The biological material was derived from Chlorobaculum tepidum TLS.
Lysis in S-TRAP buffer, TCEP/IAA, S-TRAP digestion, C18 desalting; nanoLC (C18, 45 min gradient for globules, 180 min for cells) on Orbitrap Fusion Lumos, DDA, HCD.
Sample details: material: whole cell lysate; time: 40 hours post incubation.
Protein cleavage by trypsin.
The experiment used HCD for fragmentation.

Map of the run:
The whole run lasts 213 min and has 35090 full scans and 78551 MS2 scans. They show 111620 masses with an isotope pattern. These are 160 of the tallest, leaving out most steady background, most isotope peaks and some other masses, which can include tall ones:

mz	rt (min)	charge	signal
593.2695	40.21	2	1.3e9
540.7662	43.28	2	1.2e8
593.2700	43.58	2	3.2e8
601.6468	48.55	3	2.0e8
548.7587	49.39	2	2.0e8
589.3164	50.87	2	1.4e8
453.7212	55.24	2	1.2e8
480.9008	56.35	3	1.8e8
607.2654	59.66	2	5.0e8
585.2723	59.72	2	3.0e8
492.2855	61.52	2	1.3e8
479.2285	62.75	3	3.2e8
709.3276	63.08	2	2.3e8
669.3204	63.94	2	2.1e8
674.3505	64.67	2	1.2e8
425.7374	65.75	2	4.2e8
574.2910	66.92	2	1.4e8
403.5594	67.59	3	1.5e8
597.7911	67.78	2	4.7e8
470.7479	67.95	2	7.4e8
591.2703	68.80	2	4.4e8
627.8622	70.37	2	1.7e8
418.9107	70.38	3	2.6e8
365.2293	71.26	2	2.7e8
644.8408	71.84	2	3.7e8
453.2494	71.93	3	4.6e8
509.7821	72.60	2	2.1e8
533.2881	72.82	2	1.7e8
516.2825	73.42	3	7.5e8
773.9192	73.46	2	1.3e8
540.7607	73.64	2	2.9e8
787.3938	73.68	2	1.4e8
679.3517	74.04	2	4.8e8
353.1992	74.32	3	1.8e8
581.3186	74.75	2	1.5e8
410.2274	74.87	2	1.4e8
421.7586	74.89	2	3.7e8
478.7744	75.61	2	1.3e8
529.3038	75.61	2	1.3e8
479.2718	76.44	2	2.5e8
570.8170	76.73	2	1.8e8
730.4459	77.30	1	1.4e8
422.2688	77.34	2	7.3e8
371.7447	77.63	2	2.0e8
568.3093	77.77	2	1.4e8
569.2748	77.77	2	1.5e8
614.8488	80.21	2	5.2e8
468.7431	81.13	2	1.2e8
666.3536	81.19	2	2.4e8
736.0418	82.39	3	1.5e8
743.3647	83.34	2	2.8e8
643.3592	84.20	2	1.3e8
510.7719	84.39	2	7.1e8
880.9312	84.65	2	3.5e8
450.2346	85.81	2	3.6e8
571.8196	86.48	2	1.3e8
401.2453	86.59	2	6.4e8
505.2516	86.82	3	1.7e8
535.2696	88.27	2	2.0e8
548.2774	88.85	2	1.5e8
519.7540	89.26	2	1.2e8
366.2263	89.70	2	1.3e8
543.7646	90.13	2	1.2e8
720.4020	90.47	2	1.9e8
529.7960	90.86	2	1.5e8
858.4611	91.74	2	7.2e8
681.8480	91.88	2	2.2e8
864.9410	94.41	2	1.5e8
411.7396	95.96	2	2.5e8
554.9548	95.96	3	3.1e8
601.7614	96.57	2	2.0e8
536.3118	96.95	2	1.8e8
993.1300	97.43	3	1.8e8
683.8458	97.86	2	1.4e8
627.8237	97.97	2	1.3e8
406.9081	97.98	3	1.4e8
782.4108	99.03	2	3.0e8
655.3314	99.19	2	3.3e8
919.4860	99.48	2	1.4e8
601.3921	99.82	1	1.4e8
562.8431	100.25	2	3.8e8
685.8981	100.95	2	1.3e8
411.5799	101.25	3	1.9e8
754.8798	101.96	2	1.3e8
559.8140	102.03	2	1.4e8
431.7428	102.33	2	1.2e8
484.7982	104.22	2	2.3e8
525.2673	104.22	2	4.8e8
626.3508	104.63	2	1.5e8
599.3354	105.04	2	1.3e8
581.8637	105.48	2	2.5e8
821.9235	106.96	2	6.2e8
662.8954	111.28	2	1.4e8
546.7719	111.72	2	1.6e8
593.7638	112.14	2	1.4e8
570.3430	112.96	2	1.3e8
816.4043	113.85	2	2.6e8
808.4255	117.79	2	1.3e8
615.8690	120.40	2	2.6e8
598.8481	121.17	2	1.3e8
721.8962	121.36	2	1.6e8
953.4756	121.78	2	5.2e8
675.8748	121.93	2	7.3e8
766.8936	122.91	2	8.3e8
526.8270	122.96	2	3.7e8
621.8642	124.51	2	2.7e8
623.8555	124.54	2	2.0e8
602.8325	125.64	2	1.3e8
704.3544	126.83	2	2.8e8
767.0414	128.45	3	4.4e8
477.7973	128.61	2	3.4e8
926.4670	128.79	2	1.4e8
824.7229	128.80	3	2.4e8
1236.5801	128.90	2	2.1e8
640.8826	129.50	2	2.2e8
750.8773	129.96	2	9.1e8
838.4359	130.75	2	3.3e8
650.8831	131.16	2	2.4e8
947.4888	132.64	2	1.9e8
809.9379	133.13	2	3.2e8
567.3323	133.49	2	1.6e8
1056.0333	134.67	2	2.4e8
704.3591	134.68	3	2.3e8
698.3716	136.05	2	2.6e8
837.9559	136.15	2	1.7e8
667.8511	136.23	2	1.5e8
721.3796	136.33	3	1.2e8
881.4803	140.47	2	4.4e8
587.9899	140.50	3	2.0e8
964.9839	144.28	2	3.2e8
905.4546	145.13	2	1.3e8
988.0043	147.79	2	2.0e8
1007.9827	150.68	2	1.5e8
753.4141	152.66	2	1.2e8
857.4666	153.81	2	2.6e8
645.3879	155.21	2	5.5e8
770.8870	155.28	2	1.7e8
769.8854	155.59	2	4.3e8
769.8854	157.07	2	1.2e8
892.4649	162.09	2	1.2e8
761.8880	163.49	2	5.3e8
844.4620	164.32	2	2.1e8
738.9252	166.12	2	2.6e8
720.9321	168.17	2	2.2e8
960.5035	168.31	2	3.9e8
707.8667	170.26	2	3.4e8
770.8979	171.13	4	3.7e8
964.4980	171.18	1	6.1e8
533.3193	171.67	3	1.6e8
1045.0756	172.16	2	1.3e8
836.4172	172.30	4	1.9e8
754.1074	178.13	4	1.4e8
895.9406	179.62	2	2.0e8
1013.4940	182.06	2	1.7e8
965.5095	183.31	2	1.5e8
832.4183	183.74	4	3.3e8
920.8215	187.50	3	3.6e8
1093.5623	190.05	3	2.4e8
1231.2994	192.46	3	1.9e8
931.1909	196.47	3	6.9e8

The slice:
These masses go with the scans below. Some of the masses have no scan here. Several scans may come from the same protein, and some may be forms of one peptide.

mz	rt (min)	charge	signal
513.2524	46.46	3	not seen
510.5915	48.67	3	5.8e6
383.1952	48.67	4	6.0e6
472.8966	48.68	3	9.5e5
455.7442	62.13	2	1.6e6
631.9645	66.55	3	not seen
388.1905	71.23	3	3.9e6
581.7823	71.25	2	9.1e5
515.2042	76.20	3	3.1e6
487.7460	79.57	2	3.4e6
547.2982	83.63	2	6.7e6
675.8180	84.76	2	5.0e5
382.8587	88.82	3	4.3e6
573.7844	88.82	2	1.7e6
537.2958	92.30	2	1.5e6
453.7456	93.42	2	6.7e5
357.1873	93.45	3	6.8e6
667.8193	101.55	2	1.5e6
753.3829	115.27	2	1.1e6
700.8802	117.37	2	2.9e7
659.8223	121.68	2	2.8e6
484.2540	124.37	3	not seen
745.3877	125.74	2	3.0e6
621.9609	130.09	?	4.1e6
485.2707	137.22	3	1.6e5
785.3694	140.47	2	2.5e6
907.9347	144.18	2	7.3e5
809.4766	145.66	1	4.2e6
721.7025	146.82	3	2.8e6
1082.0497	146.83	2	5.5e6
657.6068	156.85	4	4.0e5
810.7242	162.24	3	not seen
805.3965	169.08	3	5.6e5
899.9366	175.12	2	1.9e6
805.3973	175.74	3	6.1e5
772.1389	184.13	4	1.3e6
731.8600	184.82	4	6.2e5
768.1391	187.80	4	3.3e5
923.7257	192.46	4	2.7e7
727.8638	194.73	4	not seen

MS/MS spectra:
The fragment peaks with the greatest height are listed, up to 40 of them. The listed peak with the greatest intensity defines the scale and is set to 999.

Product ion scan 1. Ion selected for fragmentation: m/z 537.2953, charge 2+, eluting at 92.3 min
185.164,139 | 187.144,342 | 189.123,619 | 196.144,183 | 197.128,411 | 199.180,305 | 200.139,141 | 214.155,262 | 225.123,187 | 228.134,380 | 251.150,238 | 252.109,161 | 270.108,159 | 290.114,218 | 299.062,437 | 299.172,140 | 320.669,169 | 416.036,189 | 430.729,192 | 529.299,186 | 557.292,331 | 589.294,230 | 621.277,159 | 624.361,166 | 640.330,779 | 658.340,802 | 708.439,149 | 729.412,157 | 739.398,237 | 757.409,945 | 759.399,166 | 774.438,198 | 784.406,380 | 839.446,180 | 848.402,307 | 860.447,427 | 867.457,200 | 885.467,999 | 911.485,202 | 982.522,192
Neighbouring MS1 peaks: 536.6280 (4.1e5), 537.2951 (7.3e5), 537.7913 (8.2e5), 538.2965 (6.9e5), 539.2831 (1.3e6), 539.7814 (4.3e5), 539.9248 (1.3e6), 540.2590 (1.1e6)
Shortlist:
* KGEELTVQLG [good, 90%]
Explained peaks: y2+ (189.123) | VQ-CO internal (200.139) | VQ internal (228.134) | y3-H2O+ (299.172) | b6-H2O++ (320.669) | a5+ (529.299) | b5+ (557.292) | b6-H2O+ (640.330) | b6+ (658.340) | a7+ (729.412) | b7-H2O+ (739.398) | b7+ (757.409) | b8-H2O+ (867.457) | b8+ (885.467)

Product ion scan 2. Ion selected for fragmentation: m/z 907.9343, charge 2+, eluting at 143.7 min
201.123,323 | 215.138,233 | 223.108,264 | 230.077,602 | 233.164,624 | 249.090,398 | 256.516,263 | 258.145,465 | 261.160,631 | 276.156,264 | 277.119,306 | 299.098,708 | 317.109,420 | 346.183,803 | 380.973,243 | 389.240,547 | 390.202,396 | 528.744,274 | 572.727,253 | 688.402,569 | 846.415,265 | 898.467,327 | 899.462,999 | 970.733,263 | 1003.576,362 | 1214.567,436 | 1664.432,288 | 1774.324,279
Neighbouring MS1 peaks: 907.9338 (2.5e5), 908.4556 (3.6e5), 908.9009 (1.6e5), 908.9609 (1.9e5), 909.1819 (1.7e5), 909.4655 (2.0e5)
Shortlist:
* DNSYTNIM(+15.99)TAWLLEK [good, 90%]
Explained peaks: b2+ (230.077) | y2-H2O+ (258.145) | y2+ (276.156) | b3-H2O+ (299.098) | b3+ (317.109) | y3+ (389.240) | y5+ (688.402)

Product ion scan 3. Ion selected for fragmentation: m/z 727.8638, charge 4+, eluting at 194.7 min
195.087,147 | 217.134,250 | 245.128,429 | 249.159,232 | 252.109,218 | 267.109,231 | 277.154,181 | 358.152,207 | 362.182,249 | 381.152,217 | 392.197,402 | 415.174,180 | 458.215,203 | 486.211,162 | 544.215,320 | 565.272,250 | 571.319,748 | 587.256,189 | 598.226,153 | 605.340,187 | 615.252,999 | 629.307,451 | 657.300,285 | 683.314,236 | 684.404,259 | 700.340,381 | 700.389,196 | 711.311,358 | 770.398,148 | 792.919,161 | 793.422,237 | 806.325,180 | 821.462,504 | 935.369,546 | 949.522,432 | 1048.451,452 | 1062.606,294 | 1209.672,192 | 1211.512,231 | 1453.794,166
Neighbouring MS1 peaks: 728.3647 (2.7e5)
Shortlist:
* GHYFWDEIYIMPFFIQHLPEVAR [firm, 99%]
Explained peaks: b2+ (195.087) | PF-CO internal (217.134) | PF internal (245.128) | IY-CO internal (249.159) | IY internal (277.154) | b3+ (358.152) | PFF internal (392.197) | y5+ (571.319) | y10++ (605.340) | y6+ (684.404) | PFFIQH internal (770.398) | y13++ (792.919) | y13++ 13C (793.422) | b6+ (806.325) | y7+ (821.462) | b7+ (935.369) | y8+ (949.522) | b8+ (1048.451) | y9+ (1062.606) | y10+ (1209.672) | b9+ (1211.512) | y12+ (1453.794)

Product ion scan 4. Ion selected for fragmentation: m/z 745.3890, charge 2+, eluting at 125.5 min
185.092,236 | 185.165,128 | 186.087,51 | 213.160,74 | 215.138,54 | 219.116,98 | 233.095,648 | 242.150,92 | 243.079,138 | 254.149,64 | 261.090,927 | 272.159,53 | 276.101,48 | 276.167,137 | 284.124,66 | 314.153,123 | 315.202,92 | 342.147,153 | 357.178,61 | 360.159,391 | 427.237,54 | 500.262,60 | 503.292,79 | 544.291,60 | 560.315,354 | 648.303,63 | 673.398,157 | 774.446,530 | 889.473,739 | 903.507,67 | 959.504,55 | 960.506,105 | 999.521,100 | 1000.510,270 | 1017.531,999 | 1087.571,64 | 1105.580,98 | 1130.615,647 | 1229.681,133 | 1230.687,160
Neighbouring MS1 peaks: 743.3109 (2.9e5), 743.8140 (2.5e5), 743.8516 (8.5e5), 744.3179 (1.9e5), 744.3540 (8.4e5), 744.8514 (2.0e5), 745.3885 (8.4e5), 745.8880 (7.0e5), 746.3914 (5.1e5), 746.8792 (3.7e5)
Shortlist:
* EMVIQDTLGNITR [firm, 99%]
Explained peaks: VI-CO internal (185.165) | VI internal (213.160) | TL internal (215.138) | a2+ (233.095) | IQ internal (242.150) | b2-H2O+ (243.079) | TLG-H2O internal (254.149) | b2+ (261.090) | TLG internal (272.159) | y2+ (276.167) | b3-H2O+ (342.147) | IQD internal (357.178) | b3+ (360.159) | y9-H2O++ (500.262) | y4+ (503.292) | y5+ (560.315) | y6+ (673.398) | y7+ (774.446) | y8+ (889.473) | y9-H2O+ (999.521) | y9-NH3+ (1000.510) | y9+ (1017.531) | y10+ (1130.615) | y11+ (1229.681) | y11+ 13C (1230.687)

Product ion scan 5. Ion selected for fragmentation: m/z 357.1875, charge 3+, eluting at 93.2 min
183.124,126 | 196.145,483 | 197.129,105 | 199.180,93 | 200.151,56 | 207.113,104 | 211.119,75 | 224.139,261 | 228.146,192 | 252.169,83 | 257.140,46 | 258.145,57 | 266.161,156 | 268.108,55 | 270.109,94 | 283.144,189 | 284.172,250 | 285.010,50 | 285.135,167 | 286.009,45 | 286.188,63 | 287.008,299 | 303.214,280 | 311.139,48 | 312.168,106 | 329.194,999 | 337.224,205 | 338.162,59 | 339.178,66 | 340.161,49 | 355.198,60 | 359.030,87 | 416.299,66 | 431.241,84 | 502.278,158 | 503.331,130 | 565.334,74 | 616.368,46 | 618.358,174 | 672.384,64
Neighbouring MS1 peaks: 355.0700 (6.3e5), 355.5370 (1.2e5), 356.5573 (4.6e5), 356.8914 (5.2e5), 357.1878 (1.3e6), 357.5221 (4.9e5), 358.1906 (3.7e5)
Shortlist:
* YFSGIAFHK [good, 90%]
Explained peaks: y2-H2O+ (266.161) | a2+ (283.144) | y2+ (284.172) | b2+ (311.139) | y3+ (431.241) | y4+ (502.278) | y6+ (672.384)

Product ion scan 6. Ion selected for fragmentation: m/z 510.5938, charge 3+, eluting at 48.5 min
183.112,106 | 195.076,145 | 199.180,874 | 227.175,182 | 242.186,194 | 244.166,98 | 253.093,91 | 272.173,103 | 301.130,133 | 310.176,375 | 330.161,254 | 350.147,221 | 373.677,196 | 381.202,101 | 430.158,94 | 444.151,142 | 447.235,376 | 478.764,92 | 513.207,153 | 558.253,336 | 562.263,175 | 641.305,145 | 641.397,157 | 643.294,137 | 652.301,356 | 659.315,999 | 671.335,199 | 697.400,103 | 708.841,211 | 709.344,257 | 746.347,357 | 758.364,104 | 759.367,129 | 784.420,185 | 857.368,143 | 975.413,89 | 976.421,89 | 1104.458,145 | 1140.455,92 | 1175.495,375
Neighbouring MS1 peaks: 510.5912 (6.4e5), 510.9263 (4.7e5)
Shortlist:
* ILKAENDSPDHYK [firm, 99%]
Explained peaks: a2+ (199.180) | b2+ (227.175) | LK internal (242.186) | DH internal (253.093) | HY internal (301.130) | y2+ (310.176) | y5++ (330.161) | PDH internal (350.147) | y6++ (373.677) | AEND internal (430.158) | y3+ (447.235) | PDHY internal (513.207) | y4+ (562.263) | y5-H2O+ (641.305) | y11-H2O++ (643.294) | y11++ (652.301) | y5+ (659.315) | y12++ (708.841) | y12++ 13C (709.344) | y6+ (746.347) | b7+ (784.420) | y8+ (975.413) | y8+ 13C (976.421) | y9+ (1104.458) | y10+ (1175.495)

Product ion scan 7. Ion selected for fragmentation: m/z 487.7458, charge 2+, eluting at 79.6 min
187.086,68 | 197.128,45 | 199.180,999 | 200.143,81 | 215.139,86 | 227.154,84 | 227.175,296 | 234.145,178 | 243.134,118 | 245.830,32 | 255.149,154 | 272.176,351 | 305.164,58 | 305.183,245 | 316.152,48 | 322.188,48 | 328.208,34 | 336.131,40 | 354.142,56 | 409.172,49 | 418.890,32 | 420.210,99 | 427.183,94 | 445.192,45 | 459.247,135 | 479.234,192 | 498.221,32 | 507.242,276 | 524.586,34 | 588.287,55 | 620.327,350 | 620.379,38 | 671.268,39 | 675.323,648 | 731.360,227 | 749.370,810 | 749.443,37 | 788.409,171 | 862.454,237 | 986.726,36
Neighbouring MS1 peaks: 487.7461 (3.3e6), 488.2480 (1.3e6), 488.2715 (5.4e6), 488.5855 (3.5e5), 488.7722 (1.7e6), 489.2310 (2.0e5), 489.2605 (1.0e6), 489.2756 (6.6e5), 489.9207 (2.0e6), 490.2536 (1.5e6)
Shortlist:
* WISEHFR [firm, 99%]
Explained peaks: a2+ (272.176) | y2-NH3+ (305.164) | y2+ (322.188) | SEH-H2O internal (336.131) | SEH internal (354.142) | y3+ (459.247) | p-NH3++ (479.234) | y4+ (588.287) | y5+ (675.323) | y6+ (788.409)
Looks chimeric with: LLELSDASK (2+, m/z 488.27): b2+ (227.175) | y2+ (234.145) | y3+ (305.183) | y4+ (420.210) | y5+ (507.242) | y6+ (620.327) | y7+ (749.370) | y8+ (862.454)

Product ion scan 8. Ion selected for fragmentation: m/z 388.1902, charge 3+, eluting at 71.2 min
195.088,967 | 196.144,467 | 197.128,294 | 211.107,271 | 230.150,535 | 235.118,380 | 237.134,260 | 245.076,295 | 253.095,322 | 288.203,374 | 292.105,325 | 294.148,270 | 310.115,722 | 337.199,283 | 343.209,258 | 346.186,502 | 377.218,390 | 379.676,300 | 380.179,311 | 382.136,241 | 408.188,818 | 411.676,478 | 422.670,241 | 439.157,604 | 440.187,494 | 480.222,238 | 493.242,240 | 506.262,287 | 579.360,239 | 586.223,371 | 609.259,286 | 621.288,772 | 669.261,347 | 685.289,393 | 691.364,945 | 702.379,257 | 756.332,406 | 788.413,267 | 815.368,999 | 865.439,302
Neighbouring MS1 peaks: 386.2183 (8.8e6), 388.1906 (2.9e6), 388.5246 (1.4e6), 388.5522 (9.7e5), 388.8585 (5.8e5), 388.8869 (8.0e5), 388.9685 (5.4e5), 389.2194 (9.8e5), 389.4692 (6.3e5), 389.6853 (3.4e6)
Shortlist:
* IGIGHDEFM(+15.99)K [good, 90%]
Explained peaks: y2-CH4SO+ (230.150) | y2+ (294.148) | y3-CH4SO+ (377.218) | y6-CH4SO++ (379.676) | y7-CH4SO++ (408.188) | y6++ (411.676) | y7++ (440.187) | y4-CH4SO+ (506.262) | y5-CH4SO+ (621.288) | y5+ (685.289) | y7-CH4SO+ (815.368)

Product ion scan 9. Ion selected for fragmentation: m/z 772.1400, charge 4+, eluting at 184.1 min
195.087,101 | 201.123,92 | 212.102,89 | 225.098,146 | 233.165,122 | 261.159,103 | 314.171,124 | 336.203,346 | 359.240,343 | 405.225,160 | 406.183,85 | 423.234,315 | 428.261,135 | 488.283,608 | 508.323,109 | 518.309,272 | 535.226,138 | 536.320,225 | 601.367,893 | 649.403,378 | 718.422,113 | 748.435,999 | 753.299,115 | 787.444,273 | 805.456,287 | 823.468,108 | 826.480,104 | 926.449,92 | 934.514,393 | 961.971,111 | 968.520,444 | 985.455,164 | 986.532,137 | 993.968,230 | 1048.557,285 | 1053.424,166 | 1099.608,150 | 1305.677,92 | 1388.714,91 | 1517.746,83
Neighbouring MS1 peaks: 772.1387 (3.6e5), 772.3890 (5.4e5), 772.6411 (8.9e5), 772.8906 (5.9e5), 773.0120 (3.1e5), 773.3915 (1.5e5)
Shortlist:
* VVHSIISSYLPNGHEM(+15.99)AWNWFIEALR [firm, 99%]
Explained peaks: GH internal (195.087) | SI internal (201.123) | PN internal (212.102) | HS internal (225.098) | FI-CO internal (233.165) | FI internal (261.159) | IEA internal (314.171) | b3+ (336.203) | y3+ (359.240) | b4-H2O+ (405.225) | PNGH internal (406.183) | b4+ (423.234) | y4+ (488.283) | a5+ (508.323) | b5-H2O+ (518.309) | PNGHE internal (535.226) | b5+ (536.320) | y5+ (601.367) | b6+ (649.403) | b7-H2O+ (718.422) | y6+ (748.435) | b8-H2O+ (805.456) | b8+ (823.468) | b17++ (926.449) | y7+ (934.514) | y16-CH4SO++ (961.971) | b9-H2O+ (968.520) | y16-NH3++ (985.455) | b9+ (986.532) | y16++ (993.968) | y8+ (1048.557) | b10+ (1099.608) | y10+ (1305.677) | y11-CH4SO+ (1388.714) | y12-CH4SO+ (1517.746)

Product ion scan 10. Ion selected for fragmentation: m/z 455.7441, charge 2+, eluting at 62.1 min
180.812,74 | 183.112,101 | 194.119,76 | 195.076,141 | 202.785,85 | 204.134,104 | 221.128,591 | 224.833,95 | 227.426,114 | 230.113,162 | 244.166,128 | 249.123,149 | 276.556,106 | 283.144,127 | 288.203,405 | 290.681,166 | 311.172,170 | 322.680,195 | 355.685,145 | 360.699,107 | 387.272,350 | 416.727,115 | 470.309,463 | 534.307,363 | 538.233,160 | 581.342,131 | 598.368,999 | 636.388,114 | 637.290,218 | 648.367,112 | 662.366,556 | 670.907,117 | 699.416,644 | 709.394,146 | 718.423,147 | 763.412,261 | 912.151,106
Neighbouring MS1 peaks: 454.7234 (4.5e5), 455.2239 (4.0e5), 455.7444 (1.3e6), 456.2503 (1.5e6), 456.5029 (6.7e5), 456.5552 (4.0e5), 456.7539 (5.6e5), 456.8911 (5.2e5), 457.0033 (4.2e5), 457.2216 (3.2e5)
Shortlist:
* FTQM(+15.99)VIR [firm, 99%]
Explained peaks: a2+ (221.128) | b2+ (249.123) | y2+ (288.203) | y3+ (387.272) | y4-CH4SO+ (470.309) | y4+ (534.307) | y5-CH4SO+ (598.368) | y5+ (662.366) | y6-CH4SO+ (699.416) | y6+ (763.412)

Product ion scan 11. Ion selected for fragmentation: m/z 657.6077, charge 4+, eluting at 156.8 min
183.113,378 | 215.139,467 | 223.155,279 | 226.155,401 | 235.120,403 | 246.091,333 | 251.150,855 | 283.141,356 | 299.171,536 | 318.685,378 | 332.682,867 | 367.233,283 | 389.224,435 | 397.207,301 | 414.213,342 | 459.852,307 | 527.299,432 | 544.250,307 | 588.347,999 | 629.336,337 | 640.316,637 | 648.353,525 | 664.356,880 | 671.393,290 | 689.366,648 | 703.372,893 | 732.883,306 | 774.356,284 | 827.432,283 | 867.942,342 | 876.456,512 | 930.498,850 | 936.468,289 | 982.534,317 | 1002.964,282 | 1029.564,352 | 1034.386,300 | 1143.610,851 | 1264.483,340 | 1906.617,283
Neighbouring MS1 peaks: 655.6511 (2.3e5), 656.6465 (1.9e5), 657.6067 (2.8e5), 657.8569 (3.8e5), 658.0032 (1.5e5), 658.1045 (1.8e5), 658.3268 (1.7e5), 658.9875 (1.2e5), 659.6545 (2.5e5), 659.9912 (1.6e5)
Shortlist:
* LHIYHLVSTVSPHNVNIDASIAAR [firm, 99%]
Explained peaks: a2+ (223.155) | PH internal (235.120) | b2+ (251.150) | b5++ (332.682) | b6++ (389.224) | HIY internal (414.213) | b4+ (527.299) | y6+ (588.347) | y23++++ (629.336) | b5+ (664.356) | y13++ (689.366) | y7+ (703.372) | y14++ (732.883) | y17-NH3++ (867.942) | y17++ (876.456) | y9+ (930.498) | y19++ (982.534) | y10+ (1029.564) | y11+ (1143.610)

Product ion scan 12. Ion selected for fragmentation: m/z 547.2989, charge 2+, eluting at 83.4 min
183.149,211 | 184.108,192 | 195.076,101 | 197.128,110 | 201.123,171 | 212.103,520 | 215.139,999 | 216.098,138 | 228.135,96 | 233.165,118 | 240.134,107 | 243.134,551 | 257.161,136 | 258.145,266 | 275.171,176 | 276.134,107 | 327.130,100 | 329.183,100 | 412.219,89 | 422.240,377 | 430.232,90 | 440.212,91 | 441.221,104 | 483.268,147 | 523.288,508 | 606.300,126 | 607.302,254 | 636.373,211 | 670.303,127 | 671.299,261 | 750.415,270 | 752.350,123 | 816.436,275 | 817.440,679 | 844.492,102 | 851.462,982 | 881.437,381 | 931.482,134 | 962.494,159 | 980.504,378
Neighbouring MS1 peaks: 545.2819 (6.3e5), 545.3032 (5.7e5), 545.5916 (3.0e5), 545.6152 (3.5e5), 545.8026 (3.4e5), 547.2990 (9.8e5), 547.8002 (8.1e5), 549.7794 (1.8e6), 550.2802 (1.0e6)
Shortlist:
* LETNLTFQK [firm, 99%]
Explained peaks: a2+ (215.139) | TN internal (216.098) | NL internal (228.135) | b2+ (243.134) | y2-H2O+ (257.161) | y2-NH3+ (258.145) | y2+ (275.171) | FQ internal (276.134) | TNL internal (329.183) | y3+ (422.240) | TNLT internal (430.232) | b4-H2O+ (440.212) | y4+ (523.288) | y5+ (636.373) | y6+ (750.415) | y7+ (851.462) | y8-H2O+ (962.494) | y8+ (980.504)

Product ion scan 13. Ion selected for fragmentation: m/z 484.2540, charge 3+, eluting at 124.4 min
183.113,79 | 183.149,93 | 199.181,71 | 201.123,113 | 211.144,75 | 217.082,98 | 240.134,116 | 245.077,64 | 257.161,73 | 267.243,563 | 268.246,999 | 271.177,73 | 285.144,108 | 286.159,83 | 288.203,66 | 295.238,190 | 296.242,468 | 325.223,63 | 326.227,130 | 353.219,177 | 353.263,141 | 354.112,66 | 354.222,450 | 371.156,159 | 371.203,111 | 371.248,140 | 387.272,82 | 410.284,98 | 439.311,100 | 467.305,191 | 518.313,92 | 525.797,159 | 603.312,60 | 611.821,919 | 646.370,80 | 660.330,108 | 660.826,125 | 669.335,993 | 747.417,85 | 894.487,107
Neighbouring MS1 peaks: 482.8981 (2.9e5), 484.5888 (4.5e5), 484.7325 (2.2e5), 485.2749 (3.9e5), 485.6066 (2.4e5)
Shortlist:
* IDGDRFTQMVIR [firm, 99%]
Explained peaks: a2+ (201.123) | y2-NH3+ (271.177) | y2+ (288.203) | y3+ (387.272) | y4+ (518.313) | y8++ (525.797) | y10-NH3++ (603.312) | y10++ (611.821) | y5+ (646.370) | y11-H2O++ (660.330) | y11-NH3++ (660.826) | y11++ (669.335) | y6+ (747.417) | y7+ (894.487)

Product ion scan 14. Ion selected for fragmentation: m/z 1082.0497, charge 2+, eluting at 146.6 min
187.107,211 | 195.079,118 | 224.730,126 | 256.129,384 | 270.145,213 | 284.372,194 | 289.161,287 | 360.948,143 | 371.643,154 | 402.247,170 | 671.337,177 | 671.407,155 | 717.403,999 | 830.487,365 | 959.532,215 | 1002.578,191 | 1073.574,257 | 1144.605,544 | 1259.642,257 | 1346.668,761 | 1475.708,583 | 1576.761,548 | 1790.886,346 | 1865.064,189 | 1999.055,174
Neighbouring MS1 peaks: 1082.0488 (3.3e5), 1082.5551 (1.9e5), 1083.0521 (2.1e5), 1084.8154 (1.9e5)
Shortlist:
* SVSVTLTESDANELPAFIGGR [firm, 99%]
Explained peaks: b2+ (187.107) | b3-H2O+ (256.129) | y3+ (289.161) | y4+ (402.247) | y7+ (717.403) | y8+ (830.487) | y9+ (959.532) | y10+ (1073.574) | y11+ (1144.605) | y12+ (1259.642) | y13+ (1346.668) | y14+ (1475.708) | y15+ (1576.761) | y17+ (1790.886)

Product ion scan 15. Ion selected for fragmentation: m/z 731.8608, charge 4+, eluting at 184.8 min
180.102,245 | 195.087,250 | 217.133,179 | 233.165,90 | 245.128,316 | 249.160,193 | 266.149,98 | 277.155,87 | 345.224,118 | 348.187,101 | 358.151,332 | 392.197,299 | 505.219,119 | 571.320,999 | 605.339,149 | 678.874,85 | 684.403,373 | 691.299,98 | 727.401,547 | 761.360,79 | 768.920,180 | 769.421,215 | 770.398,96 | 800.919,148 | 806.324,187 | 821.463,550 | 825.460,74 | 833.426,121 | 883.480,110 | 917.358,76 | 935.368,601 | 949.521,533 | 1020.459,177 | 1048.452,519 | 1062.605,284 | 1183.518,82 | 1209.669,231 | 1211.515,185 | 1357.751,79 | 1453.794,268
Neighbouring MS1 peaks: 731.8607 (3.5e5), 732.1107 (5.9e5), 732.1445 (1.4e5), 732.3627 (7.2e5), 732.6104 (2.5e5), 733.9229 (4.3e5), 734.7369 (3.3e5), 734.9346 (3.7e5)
Compared with scan 3, the neutral mass is about 15.99 Da heavier. Shared peaks include that scan's y5+, y6+, y7+, y8+, y9+, y10+, y10++ and y12+. Shifted by that mass, divided by the ion's charge: that scan's y13++ to 800.919.
Shortlist:
* GHYFWDEIYIM(+15.99)PFFIQHLPEVAR [firm, 99%]
Explained peaks: b2+ (195.087) | PF-CO internal (217.133) | PF internal (245.128) | y5-H2O++ (277.155) | y3+ (345.224) | b3+ (358.151) | PFF internal (392.197) | b4+ (505.219) | y5+ (571.320) | y10++ (605.339) | y11++ (678.874) | y6+ (684.403) | b5+ (691.299) | y12++ (727.401) | y13-CH4SO++ (768.920) | y13-CH4SO++ 13C (769.421) | PFFIQH internal (770.398) | y13++ (800.919) | b6+ (806.324) | y7+ (821.463) | b7-H2O+ (917.358) | b7+ (935.368) | y8+ (949.521) | a8+ (1020.459) | b8+ (1048.452) | y9+ (1062.605) | a9+ (1183.518) | y10+ (1209.669) | b9+ (1211.515) | y12+ (1453.794)

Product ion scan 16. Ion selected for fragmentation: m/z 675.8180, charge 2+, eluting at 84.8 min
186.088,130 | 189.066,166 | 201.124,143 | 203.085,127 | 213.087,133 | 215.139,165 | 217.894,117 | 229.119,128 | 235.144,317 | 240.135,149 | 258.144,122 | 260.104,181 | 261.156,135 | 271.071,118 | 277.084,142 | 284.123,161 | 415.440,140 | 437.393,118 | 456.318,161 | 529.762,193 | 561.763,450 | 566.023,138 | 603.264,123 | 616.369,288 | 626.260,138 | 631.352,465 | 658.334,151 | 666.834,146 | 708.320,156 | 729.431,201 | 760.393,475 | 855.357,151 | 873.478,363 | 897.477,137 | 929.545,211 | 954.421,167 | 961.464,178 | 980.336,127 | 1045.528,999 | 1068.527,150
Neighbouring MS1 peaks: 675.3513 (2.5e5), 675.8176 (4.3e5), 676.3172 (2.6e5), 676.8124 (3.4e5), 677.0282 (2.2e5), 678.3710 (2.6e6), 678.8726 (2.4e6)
Shortlist:
* LDPAVM(+15.99)DGLM(+15.99)EK [good, 90%]
Explained peaks: a2+ (201.124) | b2+ (229.119) | y2-H2O+ (258.144) | y10-CH4SO++ (529.762) | y10++ (561.763) | y6+ (708.320) | y7+ (855.357) | y8+ (954.421) | y9-CH4SO+ (961.464)

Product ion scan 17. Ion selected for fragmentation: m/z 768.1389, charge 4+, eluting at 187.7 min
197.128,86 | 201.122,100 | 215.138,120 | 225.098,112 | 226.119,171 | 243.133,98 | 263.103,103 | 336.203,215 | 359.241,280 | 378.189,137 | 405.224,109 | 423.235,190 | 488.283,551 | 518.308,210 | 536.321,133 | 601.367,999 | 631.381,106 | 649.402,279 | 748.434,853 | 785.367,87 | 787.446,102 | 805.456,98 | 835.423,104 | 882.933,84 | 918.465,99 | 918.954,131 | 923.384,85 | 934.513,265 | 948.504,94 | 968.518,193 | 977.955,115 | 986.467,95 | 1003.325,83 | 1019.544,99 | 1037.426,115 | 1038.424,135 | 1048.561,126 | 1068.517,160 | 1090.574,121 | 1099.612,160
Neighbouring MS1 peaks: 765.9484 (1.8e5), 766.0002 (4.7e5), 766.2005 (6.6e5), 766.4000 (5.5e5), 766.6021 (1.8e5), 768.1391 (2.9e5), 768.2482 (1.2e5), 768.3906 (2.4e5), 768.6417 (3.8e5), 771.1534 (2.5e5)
Relative to scan 9, the neutral mass is about 16.00 Da lighter. Shared peaks include that scan's b6+, b10+, y3+, y4+, y5+, y6+, y7+ and y8+. Moved by the same mass, divided by the ion's charge: that scan's b17++ to 918.465.
Shortlist:
* VVHSIISSYLPNGHEMAWNWFIEALR [firm, 99%]
Explained peaks: SI internal (201.122) | IE-CO internal (215.138) | HS internal (225.098) | IE internal (243.133) | b3+ (336.203) | y3+ (359.241) | b4-H2O+ (405.224) | b4+ (423.235) | y4+ (488.283) | b5-H2O+ (518.308) | b5+ (536.321) | y5+ (601.367) | b6+ (649.402) | y6+ (748.434) | b8-H2O+ (805.456) | b16++ (882.933) | b17++ (918.465) | y7+ (934.513) | b9-H2O+ (968.518) | y8+ (1048.561) | b19++ (1068.517) | b10+ (1099.612)

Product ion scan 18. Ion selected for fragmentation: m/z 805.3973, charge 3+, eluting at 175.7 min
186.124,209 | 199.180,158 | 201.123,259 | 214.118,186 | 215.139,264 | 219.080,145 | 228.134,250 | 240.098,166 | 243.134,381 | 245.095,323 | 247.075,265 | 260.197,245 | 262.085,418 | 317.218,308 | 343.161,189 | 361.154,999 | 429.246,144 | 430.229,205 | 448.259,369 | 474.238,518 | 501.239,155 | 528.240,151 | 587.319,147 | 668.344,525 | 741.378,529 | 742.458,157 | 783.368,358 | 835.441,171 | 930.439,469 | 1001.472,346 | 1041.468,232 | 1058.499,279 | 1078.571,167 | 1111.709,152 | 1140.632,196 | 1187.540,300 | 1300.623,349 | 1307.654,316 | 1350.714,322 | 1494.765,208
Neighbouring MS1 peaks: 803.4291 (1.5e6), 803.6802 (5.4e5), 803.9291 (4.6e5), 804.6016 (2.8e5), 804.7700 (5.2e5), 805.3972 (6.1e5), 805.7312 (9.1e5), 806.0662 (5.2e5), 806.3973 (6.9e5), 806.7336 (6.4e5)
Shortlist:
* M(+15.99)NVLIDQNGILEQFDGYMGLK [firm, 99%]
Explained peaks: NV-CO internal (186.124) | NV internal (214.118) | LE-CO internal (215.139) | LE internal (243.134) | y2+ (260.197) | b2+ (262.085) | y3+ (317.218) | b3+ (361.154) | y4+ (448.259) | b4+ (474.238) | b5+ (587.319) | y6+ (668.344) | y7+ (783.368) | y8+ (930.439) | b9+ (1001.472) | y9-NH3+ (1041.468) | y9+ (1058.499) | y10+ (1187.540) | y11+ (1300.623)

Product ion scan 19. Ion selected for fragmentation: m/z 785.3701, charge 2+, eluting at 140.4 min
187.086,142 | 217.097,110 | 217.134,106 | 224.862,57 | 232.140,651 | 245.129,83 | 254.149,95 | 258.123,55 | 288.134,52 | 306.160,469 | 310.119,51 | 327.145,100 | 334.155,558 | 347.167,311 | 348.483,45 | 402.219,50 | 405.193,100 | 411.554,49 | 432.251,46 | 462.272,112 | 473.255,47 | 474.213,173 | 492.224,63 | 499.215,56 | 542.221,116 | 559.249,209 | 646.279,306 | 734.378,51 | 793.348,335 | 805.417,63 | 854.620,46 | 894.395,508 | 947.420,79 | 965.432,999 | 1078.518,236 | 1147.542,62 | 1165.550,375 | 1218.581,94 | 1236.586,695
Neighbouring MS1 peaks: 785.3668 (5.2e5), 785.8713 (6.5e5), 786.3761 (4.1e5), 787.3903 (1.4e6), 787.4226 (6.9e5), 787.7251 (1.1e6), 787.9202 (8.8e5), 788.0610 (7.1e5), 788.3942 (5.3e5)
Shortlist:
* FWASIATFSPDDGR [firm, 99%]
Explained peaks: y2+ (232.140) | WA internal (258.123) | a2+ (306.160) | b2+ (334.155) | y3+ (347.167) | b3+ (405.193) | b4-H2O+ (474.213) | b4+ (492.224) | y5-NH3+ (542.221) | y5+ (559.249) | y6+ (646.279) | y7+ (793.348) | y8+ (894.395) | y9-H2O+ (947.420) | y9+ (965.432) | y10+ (1078.518) | y11-H2O+ (1147.542) | y11+ (1165.550) | y12-H2O+ (1218.581) | y12+ (1236.586)

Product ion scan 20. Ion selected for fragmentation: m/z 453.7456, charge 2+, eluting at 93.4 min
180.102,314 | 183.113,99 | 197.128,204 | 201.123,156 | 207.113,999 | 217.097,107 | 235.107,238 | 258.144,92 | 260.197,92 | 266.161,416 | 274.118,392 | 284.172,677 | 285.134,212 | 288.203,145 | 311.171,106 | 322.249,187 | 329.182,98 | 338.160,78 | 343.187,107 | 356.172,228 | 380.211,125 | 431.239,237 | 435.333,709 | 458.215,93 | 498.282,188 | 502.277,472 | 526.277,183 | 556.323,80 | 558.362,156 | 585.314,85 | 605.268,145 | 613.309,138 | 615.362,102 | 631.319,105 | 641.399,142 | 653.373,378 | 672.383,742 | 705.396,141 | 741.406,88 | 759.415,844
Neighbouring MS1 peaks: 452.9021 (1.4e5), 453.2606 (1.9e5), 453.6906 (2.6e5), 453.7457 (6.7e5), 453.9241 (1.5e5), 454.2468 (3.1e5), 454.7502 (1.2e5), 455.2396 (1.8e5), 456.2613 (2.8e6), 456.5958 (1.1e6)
Compared with scan 5, this peptide measures about 163.06 Da lighter. Shared peaks include that scan's y2+, y3+, y4+ and y6+.
Shortlist:
* FSGIAFHK [firm, 99%]
Explained peaks: a2+ (207.113) | b2-H2O+ (217.097) | b2+ (235.107) | SGI internal (258.144) | y2-H2O+ (266.161) | b3-H2O+ (274.118) | y2+ (284.172) | FH internal (285.134) | SGIA internal (329.182) | AFH internal (356.172) | y7++ (380.211) | y3+ (431.239) | y4+ (502.277) | y5+ (615.362) | y6+ (672.383) | y7-H2O+ (741.406) | y7+ (759.415)

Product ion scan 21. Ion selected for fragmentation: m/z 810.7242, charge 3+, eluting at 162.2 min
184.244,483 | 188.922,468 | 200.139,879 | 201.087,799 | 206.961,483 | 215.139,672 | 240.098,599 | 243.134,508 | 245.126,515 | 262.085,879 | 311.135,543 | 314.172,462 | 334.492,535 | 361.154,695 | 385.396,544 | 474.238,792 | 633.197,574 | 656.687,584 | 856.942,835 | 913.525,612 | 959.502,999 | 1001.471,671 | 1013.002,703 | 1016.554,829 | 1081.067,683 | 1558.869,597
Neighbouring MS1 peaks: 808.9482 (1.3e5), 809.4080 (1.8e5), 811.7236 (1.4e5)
Against scan 18, the neutral mass is about 15.98 Da heavier. The peaks in common include scan 18's b2+, b3+, b4+ and b9+.
Shortlist:
* M(+15.99)NVLIDQNGILEQFDGYM(+15.99)GLK [tentative, 60%]
* other [tentative, 40%]
Explained peaks: b2+ (262.085) | b3+ (361.154) | b4+ (474.238) | b9+ (1001.471)

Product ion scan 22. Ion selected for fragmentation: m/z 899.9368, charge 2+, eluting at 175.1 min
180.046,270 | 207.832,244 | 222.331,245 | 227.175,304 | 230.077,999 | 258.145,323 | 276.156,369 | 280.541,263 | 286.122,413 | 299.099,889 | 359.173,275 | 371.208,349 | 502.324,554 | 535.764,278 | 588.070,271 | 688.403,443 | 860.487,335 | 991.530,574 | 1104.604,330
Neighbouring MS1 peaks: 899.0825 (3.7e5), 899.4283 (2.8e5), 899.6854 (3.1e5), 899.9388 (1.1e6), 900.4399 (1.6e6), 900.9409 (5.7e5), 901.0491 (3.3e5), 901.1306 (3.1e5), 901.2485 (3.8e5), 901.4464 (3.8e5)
Relative to scan 2, this peptide measures about 16.00 Da lighter. Shared peaks include scan 2's b2+, y2+ and y5+.
Shortlist:
* DNSYTNIMTAWLLEK [firm, 99%]
Explained peaks: LL internal (227.175) | b2+ (230.077) | y2-H2O+ (258.145) | y2+ (276.156) | b3-H2O+ (299.099) | NIM internal (359.173) | AWL internal (371.208) | y4+ (502.324) | y5+ (688.403) | y7+ (860.487) | y8+ (991.530) | y9+ (1104.604)

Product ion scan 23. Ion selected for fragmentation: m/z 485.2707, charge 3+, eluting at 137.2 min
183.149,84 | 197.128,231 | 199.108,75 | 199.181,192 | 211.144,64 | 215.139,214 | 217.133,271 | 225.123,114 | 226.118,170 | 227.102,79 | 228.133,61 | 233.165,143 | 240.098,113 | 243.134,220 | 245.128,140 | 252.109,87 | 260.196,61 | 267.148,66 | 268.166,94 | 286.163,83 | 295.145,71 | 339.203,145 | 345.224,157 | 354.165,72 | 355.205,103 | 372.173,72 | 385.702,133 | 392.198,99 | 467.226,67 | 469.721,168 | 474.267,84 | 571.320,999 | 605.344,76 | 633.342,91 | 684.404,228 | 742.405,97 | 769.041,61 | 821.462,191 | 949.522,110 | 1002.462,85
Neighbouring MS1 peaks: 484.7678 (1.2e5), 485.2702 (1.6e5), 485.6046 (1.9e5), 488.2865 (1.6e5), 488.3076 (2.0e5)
Compared with scan 3, the neutral mass is about 1454.64 Da lighter. Shared peaks include scan 3's y5+, y6+, y7+, y8+ and y10++.
Shortlist:
* PFFIQHLPEVAR [firm, 99%]
Explained peaks: LP-CO internal (183.149) | PE-CO internal (199.108) | LP internal (211.144) | a2+ (217.133) | PE internal (227.102) | b2+ (245.128) | FF-CO internal (267.148) | y5++ (286.163) | FF internal (295.145) | y3+ (345.224) | b6++ (385.702) | b3+ (392.198) | y4+ (474.267) | y5+ (571.320) | y10++ (605.344) | b5+ (633.342) | y6+ (684.404) | y7+ (821.462) | y8+ (949.522)

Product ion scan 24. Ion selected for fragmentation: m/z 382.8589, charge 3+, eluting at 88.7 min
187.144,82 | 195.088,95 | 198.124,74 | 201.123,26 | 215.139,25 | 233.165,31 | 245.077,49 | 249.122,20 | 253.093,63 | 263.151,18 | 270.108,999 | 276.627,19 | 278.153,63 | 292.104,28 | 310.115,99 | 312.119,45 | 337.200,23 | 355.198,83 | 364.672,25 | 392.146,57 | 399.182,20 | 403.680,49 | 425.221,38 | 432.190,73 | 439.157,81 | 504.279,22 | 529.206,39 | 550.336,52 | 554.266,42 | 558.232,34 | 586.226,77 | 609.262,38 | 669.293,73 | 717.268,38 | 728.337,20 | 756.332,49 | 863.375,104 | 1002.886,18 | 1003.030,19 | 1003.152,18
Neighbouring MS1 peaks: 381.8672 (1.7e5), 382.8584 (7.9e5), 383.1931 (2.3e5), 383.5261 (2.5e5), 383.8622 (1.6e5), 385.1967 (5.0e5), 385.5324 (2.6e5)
Compared with scan 8, this peptide measures about 15.99 Da lighter. Moved by the same mass, divided by the ion's charge: that scan's y2+ to 278.153, y5+ to 669.293, y6++ to 403.680, y7++ to 432.190.
Shortlist:
* IGIGHDEFMK [firm, 99%]
Explained peaks: y2+ (278.153) | y6++ (403.680) | y3+ (425.221) | y7++ (432.190) | y4+ (554.266) | y5+ (669.293) | y7+ (863.375)

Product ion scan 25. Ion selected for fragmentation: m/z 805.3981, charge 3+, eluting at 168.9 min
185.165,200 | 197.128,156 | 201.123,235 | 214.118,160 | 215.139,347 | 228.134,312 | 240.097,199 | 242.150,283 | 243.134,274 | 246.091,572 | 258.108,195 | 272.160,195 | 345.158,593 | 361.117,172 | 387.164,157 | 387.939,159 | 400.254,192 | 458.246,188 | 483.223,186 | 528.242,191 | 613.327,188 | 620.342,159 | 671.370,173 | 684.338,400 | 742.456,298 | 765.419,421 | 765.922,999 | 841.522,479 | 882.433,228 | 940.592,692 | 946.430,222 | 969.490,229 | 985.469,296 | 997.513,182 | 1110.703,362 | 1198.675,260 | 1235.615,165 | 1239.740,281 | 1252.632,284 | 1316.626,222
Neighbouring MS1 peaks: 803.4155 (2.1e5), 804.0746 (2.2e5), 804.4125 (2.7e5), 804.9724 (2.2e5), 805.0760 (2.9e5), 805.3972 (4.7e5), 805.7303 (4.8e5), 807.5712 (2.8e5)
Shortlist:
* MNVLIDQNGILEQFDGYM(+15.99)GLK [good, 90%]
Explained peaks: b2+ (246.091) | b3+ (345.158) | y4-CH4SO+ (400.254) | b4+ (458.246) | y6-CH4SO+ (620.342) | y6+ (684.338) | y8-CH4SO+ (882.433) | y8+ (946.430) | b9+ (985.469) | y11+ (1316.626)

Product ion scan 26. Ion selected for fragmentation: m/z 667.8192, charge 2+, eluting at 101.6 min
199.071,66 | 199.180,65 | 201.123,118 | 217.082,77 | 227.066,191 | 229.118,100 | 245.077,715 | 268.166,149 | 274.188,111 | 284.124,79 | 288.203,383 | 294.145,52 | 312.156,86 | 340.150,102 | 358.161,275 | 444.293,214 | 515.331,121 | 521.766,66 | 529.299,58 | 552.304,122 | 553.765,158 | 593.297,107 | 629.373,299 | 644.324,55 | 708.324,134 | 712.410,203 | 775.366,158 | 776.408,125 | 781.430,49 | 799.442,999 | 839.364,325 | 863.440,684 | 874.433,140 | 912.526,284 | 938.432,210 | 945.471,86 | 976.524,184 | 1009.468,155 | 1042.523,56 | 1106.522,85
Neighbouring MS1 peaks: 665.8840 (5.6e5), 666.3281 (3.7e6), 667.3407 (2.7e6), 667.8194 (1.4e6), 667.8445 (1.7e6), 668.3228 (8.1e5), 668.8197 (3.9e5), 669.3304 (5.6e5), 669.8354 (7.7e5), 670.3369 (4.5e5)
Against scan 16, this peptide measures about 16.00 Da lighter. Recurring here: scan 16's b2+ and y6+. Shifted by that mass, divided by the ion's charge: scan 16's y7+ to 839.364, y8+ to 938.432, y10++ to 553.765.
Shortlist:
* LDPAVMDGLM(+15.99)EK [firm, 99%]
Explained peaks: a2+ (201.123) | b2+ (229.118) | y10-CH4SO++ (521.766) | y5-CH4SO+ (529.299) | y10++ (553.765) | y5+ (593.297) | y6-CH4SO+ (644.324) | y6+ (708.324) | y7-CH4SO+ (775.366) | y7+ (839.364) | y8-CH4SO+ (874.433) | y8+ (938.432) | y9-CH4SO+ (945.471) | y9+ (1009.468) | y10-CH4SO+ (1042.523) | y10+ (1106.522)
Looks chimeric with: EDLLSM(+15.99)NAGIVR (2+, m/z 667.34): b2+ (245.077) | y2+ (274.188) | b3+ (358.161) | y4+ (444.293) | y5+ (515.331) | y6+ (629.373) | y7+ (776.408) | y8+ (863.440) | y9+ (976.524)

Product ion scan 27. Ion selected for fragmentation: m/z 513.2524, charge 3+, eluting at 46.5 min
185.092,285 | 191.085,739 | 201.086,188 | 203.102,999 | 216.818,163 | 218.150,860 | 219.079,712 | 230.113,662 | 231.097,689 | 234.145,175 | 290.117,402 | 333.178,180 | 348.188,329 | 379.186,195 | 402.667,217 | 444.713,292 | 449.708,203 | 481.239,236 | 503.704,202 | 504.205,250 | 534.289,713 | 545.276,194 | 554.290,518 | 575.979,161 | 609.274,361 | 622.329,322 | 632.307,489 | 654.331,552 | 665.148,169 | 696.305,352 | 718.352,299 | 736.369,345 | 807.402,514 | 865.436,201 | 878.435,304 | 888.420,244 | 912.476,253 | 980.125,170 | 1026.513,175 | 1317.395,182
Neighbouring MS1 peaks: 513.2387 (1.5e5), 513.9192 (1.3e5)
Shortlist: unidentified

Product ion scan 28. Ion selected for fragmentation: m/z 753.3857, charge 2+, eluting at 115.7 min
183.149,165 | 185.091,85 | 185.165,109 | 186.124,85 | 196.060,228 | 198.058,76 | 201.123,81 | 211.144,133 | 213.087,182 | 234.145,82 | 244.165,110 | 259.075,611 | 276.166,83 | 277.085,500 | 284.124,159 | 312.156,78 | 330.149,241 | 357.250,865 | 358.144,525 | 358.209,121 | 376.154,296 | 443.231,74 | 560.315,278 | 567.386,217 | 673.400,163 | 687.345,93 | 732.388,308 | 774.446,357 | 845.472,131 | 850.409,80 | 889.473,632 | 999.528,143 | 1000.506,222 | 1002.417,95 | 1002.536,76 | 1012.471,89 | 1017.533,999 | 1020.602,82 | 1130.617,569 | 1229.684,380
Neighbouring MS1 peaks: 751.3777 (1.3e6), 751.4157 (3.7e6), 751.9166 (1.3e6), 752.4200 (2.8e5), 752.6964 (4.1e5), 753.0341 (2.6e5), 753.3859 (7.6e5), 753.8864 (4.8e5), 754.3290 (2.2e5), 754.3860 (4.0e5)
Compared with scan 4, the neutral mass is about 15.99 Da heavier. The peaks in common include that scan's y2+, y5+, y6+, y7+, y8+, y9+, y10+ and y11+. Shifted by that mass: scan 4's b2+ to 277.085, b3+ to 376.154.
Shortlist:
* EM(+15.99)VIQDTLGNITR [firm, 99%]
Explained peaks: b2-CH4SO+ (213.087) | b2-H2O+ (259.075) | y2+ (276.166) | b2+ (277.085) | b3-CH4SO+ (312.156) | b3-H2O+ (358.144) | b3+ (376.154) | y5+ (560.315) | y6+ (673.400) | y7+ (774.446) | y8+ (889.473) | y9-H2O+ (999.528) | y9-NH3+ (1000.506) | y9+ (1017.533) | y10+ (1130.617) | y11+ (1229.684)

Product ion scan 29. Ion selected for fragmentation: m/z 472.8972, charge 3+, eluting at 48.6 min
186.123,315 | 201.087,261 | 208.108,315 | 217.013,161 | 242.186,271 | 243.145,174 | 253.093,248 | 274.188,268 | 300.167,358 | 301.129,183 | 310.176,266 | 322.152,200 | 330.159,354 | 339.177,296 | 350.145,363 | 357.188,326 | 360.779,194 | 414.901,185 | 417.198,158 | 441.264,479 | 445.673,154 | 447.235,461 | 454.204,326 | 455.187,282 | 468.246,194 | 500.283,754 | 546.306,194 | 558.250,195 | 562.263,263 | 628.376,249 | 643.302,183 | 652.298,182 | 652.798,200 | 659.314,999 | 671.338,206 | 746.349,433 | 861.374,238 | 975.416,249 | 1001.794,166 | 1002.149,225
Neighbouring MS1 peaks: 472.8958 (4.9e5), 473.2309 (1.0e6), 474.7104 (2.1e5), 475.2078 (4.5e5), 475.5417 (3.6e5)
Relative to scan 6, this peptide measures about 113.09 Da lighter. The two peak together, so the shorter may have broken off the longer in the ion source. Shared peaks include scan 6's y2+, y3+, y4+, y5+, y5++, y6+, y8+ and y11++. Shifted by that mass: that scan's b7+ to 671.338 (b6+ here).
Shortlist:
* LKAENDSPDHYK [firm, 99%]
Explained peaks: b2+ (242.186) | y2+ (310.176) | y5++ (330.159) | PDH internal (350.145) | y3+ (447.235) | y4+ (562.263) | y11++ (652.298) | y11++ 13C (652.798) | y5+ (659.314) | b6+ (671.338) | y6+ (746.349) | y7+ (861.374) | y8+ (975.416)

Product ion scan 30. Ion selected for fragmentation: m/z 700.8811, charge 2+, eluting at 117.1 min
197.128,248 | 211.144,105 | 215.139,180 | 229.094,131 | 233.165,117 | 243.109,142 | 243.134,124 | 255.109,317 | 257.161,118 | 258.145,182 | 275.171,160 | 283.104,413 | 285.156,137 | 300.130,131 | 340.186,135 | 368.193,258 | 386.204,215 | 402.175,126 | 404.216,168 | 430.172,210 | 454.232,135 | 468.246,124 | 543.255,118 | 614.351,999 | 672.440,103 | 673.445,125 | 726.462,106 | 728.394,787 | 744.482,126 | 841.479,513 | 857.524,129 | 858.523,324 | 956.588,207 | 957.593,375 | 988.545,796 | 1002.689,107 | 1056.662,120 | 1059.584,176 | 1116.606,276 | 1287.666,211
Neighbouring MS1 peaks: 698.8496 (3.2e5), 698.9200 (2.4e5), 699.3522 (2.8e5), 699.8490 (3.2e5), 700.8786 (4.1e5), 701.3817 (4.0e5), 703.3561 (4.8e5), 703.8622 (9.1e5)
Shortlist:
* IGNGAFINPLEQK [firm, 99%]
Explained peaks: PL internal (211.144) | LE-CO internal (215.139) | GNG internal (229.094) | NGA internal (243.109) | LE internal (243.134) | a3+ (257.161) | y2-NH3+ (258.145) | y2+ (275.171) | b3+ (285.156) | GNGA internal (300.130) | PLE internal (340.186) | y3-H2O+ (386.204) | y3+ (404.216) | NPLE internal (454.232) | PLEQ internal (468.246) | b6-NH3+ (543.255) | y5+ (614.351) | y6+ (728.394) | y7+ (841.479) | y8+ (988.545) | y9+ (1059.584) | y10+ (1116.606) | y12+ (1287.666)

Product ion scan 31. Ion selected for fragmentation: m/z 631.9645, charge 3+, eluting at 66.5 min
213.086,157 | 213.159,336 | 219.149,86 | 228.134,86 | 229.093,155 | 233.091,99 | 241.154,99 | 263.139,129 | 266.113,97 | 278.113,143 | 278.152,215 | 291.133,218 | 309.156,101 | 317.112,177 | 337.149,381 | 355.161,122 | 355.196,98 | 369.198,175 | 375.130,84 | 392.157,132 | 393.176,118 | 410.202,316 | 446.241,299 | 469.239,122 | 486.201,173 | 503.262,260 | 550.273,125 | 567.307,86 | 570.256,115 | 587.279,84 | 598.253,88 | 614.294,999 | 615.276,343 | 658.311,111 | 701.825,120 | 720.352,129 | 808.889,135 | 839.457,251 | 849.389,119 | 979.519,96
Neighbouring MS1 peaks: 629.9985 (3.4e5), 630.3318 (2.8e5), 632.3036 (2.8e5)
Shortlist:
* YNTLSTDHLEHVDHGR [good, 90%]
Explained peaks: b2+ (278.113) | y3+ (369.198) | y9++ (550.273) | y11++ (658.311) | y12++ (701.825) | y6+ (720.352) | y14++ (808.889) | y7+ (849.389)

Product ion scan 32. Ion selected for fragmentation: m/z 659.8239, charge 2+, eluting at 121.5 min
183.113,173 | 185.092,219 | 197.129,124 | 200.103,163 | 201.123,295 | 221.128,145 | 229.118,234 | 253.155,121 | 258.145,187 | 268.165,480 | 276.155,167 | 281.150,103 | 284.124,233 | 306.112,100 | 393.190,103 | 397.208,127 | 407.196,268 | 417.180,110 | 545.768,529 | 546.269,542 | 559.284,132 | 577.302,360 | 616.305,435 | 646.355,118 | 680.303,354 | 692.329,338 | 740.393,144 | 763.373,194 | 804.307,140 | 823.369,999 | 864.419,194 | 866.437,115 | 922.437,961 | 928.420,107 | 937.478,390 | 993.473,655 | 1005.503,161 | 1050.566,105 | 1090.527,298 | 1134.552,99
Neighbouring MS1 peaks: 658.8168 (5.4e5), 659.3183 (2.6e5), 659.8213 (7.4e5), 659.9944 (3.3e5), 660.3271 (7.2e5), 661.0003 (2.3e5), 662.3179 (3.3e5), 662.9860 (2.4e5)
Relative to scan 26, the neutral mass is about 15.99 Da lighter. The peaks in common include scan 26's b2+. Shifted by that mass: scan 26's y5+ to 577.302, y6+ to 692.329, y7+ to 823.369, y8+ to 922.437, y9+ to 993.473.
Shortlist:
* LDPAVMDGLMEK [firm, 99%]
Explained peaks: a2+ (201.123) | b2+ (229.118) | y2-H2O+ (258.145) | PAV internal (268.165) | y2+ (276.155) | DPA internal (284.124) | b4+ (397.208) | y3+ (407.196) | AVMD internal (417.180) | y10++ (545.768) | y10++ 13C (546.269) | y5+ (577.302) | y6+ (692.329) | y7+ (823.369) | y8+ (922.437) | y9+ (993.473) | y10+ (1090.527)
Looks chimeric with: KPVASYYGALTFGTEAM(+15.99)R (3+, m/z 660.00): y3+ (393.190) | b6+ (646.355) | y6+ (680.303) | b8+ (866.437) | y8+ (928.420) | b9+ (937.478) | b10+ (1050.566)

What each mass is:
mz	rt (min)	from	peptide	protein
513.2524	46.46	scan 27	unassigned	-
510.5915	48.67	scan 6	ILKAENDSPDHYK	Hydrolase, haloacid dehalogenase-like family (Q8KCU5)
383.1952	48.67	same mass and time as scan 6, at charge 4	ILKAENDSPDHYK	Hydrolase, haloacid dehalogenase-like family (Q8KCU5)
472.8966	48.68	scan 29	LKAENDSPDHYK	Hydrolase, haloacid dehalogenase-like family (Q8KCU5)
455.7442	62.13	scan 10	FTQM(+15.99)VIR	Hydrolase, haloacid dehalogenase-like family (Q8KCU5)
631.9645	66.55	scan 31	YNTLSTDHLEHVDHGR	Hydrolase, haloacid dehalogenase-like family (Q8KCU5)
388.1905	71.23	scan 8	IGIGHDEFM(+15.99)K	Hydrolase, haloacid dehalogenase-like family (Q8KCU5)
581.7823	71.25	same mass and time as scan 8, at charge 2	IGIGHDEFM(+15.99)K	Hydrolase, haloacid dehalogenase-like family (Q8KCU5)
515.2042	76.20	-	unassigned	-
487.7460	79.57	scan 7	WISEHFR	Hydrolase, haloacid dehalogenase-like family (Q8KCU5)
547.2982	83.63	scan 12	LETNLTFQK	Hydrolase, haloacid dehalogenase-like family (Q8KCU5)
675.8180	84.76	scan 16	LDPAVM(+15.99)DGLM(+15.99)EK	Hydrolase, haloacid dehalogenase-like family (Q8KCU5)
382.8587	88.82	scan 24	IGIGHDEFMK	Hydrolase, haloacid dehalogenase-like family (Q8KCU5)
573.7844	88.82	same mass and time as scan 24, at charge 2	IGIGHDEFMK	Hydrolase, haloacid dehalogenase-like family (Q8KCU5)
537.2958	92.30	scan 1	KGEELTVQLG	Hydrolase, haloacid dehalogenase-like family (Q8KCU5)
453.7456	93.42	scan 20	FSGIAFHK	Hydrolase, haloacid dehalogenase-like family (Q8KCU5)
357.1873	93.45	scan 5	YFSGIAFHK	Hydrolase, haloacid dehalogenase-like family (Q8KCU5)
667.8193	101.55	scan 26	LDPAVMDGLM(+15.99)EK	Hydrolase, haloacid dehalogenase-like family (Q8KCU5)
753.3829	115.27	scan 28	EM(+15.99)VIQDTLGNITR	Hydrolase, haloacid dehalogenase-like family (Q8KCU5)
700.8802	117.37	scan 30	IGNGAFINPLEQK	Hydrolase, haloacid dehalogenase-like family (Q8KCU5)
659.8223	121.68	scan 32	LDPAVMDGLMEK	Hydrolase, haloacid dehalogenase-like family (Q8KCU5)
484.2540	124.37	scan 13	IDGDRFTQMVIR	Hydrolase, haloacid dehalogenase-like family (Q8KCU5)
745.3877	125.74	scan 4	EMVIQDTLGNITR	Hydrolase, haloacid dehalogenase-like family (Q8KCU5)
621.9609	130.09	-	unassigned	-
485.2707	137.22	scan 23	PFFIQHLPEVAR	Hydrolase, haloacid dehalogenase-like family (Q8KCU5)
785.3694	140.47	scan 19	FWASIATFSPDDGR	Hydrolase, haloacid dehalogenase-like family (Q8KCU5)
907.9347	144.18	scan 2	DNSYTNIM(+15.99)TAWLLEK	Hydrolase, haloacid dehalogenase-like family (Q8KCU5)
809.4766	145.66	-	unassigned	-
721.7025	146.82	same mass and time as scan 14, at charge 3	SVSVTLTESDANELPAFIGGR	Hydrolase, haloacid dehalogenase-like family (Q8KCU5)
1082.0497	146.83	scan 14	SVSVTLTESDANELPAFIGGR	Hydrolase, haloacid dehalogenase-like family (Q8KCU5)
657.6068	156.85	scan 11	LHIYHLVSTVSPHNVNIDASIAAR	Hydrolase, haloacid dehalogenase-like family (Q8KCU5)
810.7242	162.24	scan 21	M(+15.99)NVLIDQNGILEQFDGYM(+15.99)GLK (uncertain)	Hydrolase, haloacid dehalogenase-like family (Q8KCU5), if the peptide is right
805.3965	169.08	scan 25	MNVLIDQNGILEQFDGYM(+15.99)GLK	Hydrolase, haloacid dehalogenase-like family (Q8KCU5)
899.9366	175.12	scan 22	DNSYTNIMTAWLLEK	Hydrolase, haloacid dehalogenase-like family (Q8KCU5)
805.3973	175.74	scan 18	M(+15.99)NVLIDQNGILEQFDGYMGLK	Hydrolase, haloacid dehalogenase-like family (Q8KCU5)
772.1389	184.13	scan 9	VVHSIISSYLPNGHEM(+15.99)AWNWFIEALR	Hydrolase, haloacid dehalogenase-like family (Q8KCU5)
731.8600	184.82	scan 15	GHYFWDEIYIM(+15.99)PFFIQHLPEVAR	Hydrolase, haloacid dehalogenase-like family (Q8KCU5)
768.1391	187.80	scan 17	VVHSIISSYLPNGHEMAWNWFIEALR	Hydrolase, haloacid dehalogenase-like family (Q8KCU5)
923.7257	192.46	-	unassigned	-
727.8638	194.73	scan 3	GHYFWDEIYIMPFFIQHLPEVAR	Hydrolase, haloacid dehalogenase-like family (Q8KCU5)

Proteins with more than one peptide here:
- Scans 1, 2, 3, 4, 5, 6, 7, 8, 9, 10, 11, 12, 13, 14, 15, 16, 17, 18, 19, 20, 22, 23, 24, 25, 26, 28, 29, 30, 31 and 32: 22 peptides of Hydrolase, haloacid dehalogenase-like family (CT1315, Q8KCU5). These scans cover residues 339-351, 369-381, 429-444, 492-498, 562-597, 606-628, 725-738, 764-778, 786-807, 815-835, 855-867, 924-949, 979-987, 1003-1011, 1022-1042 and 1048-1057 of its 1057 residues. Scan 21 may belong here too.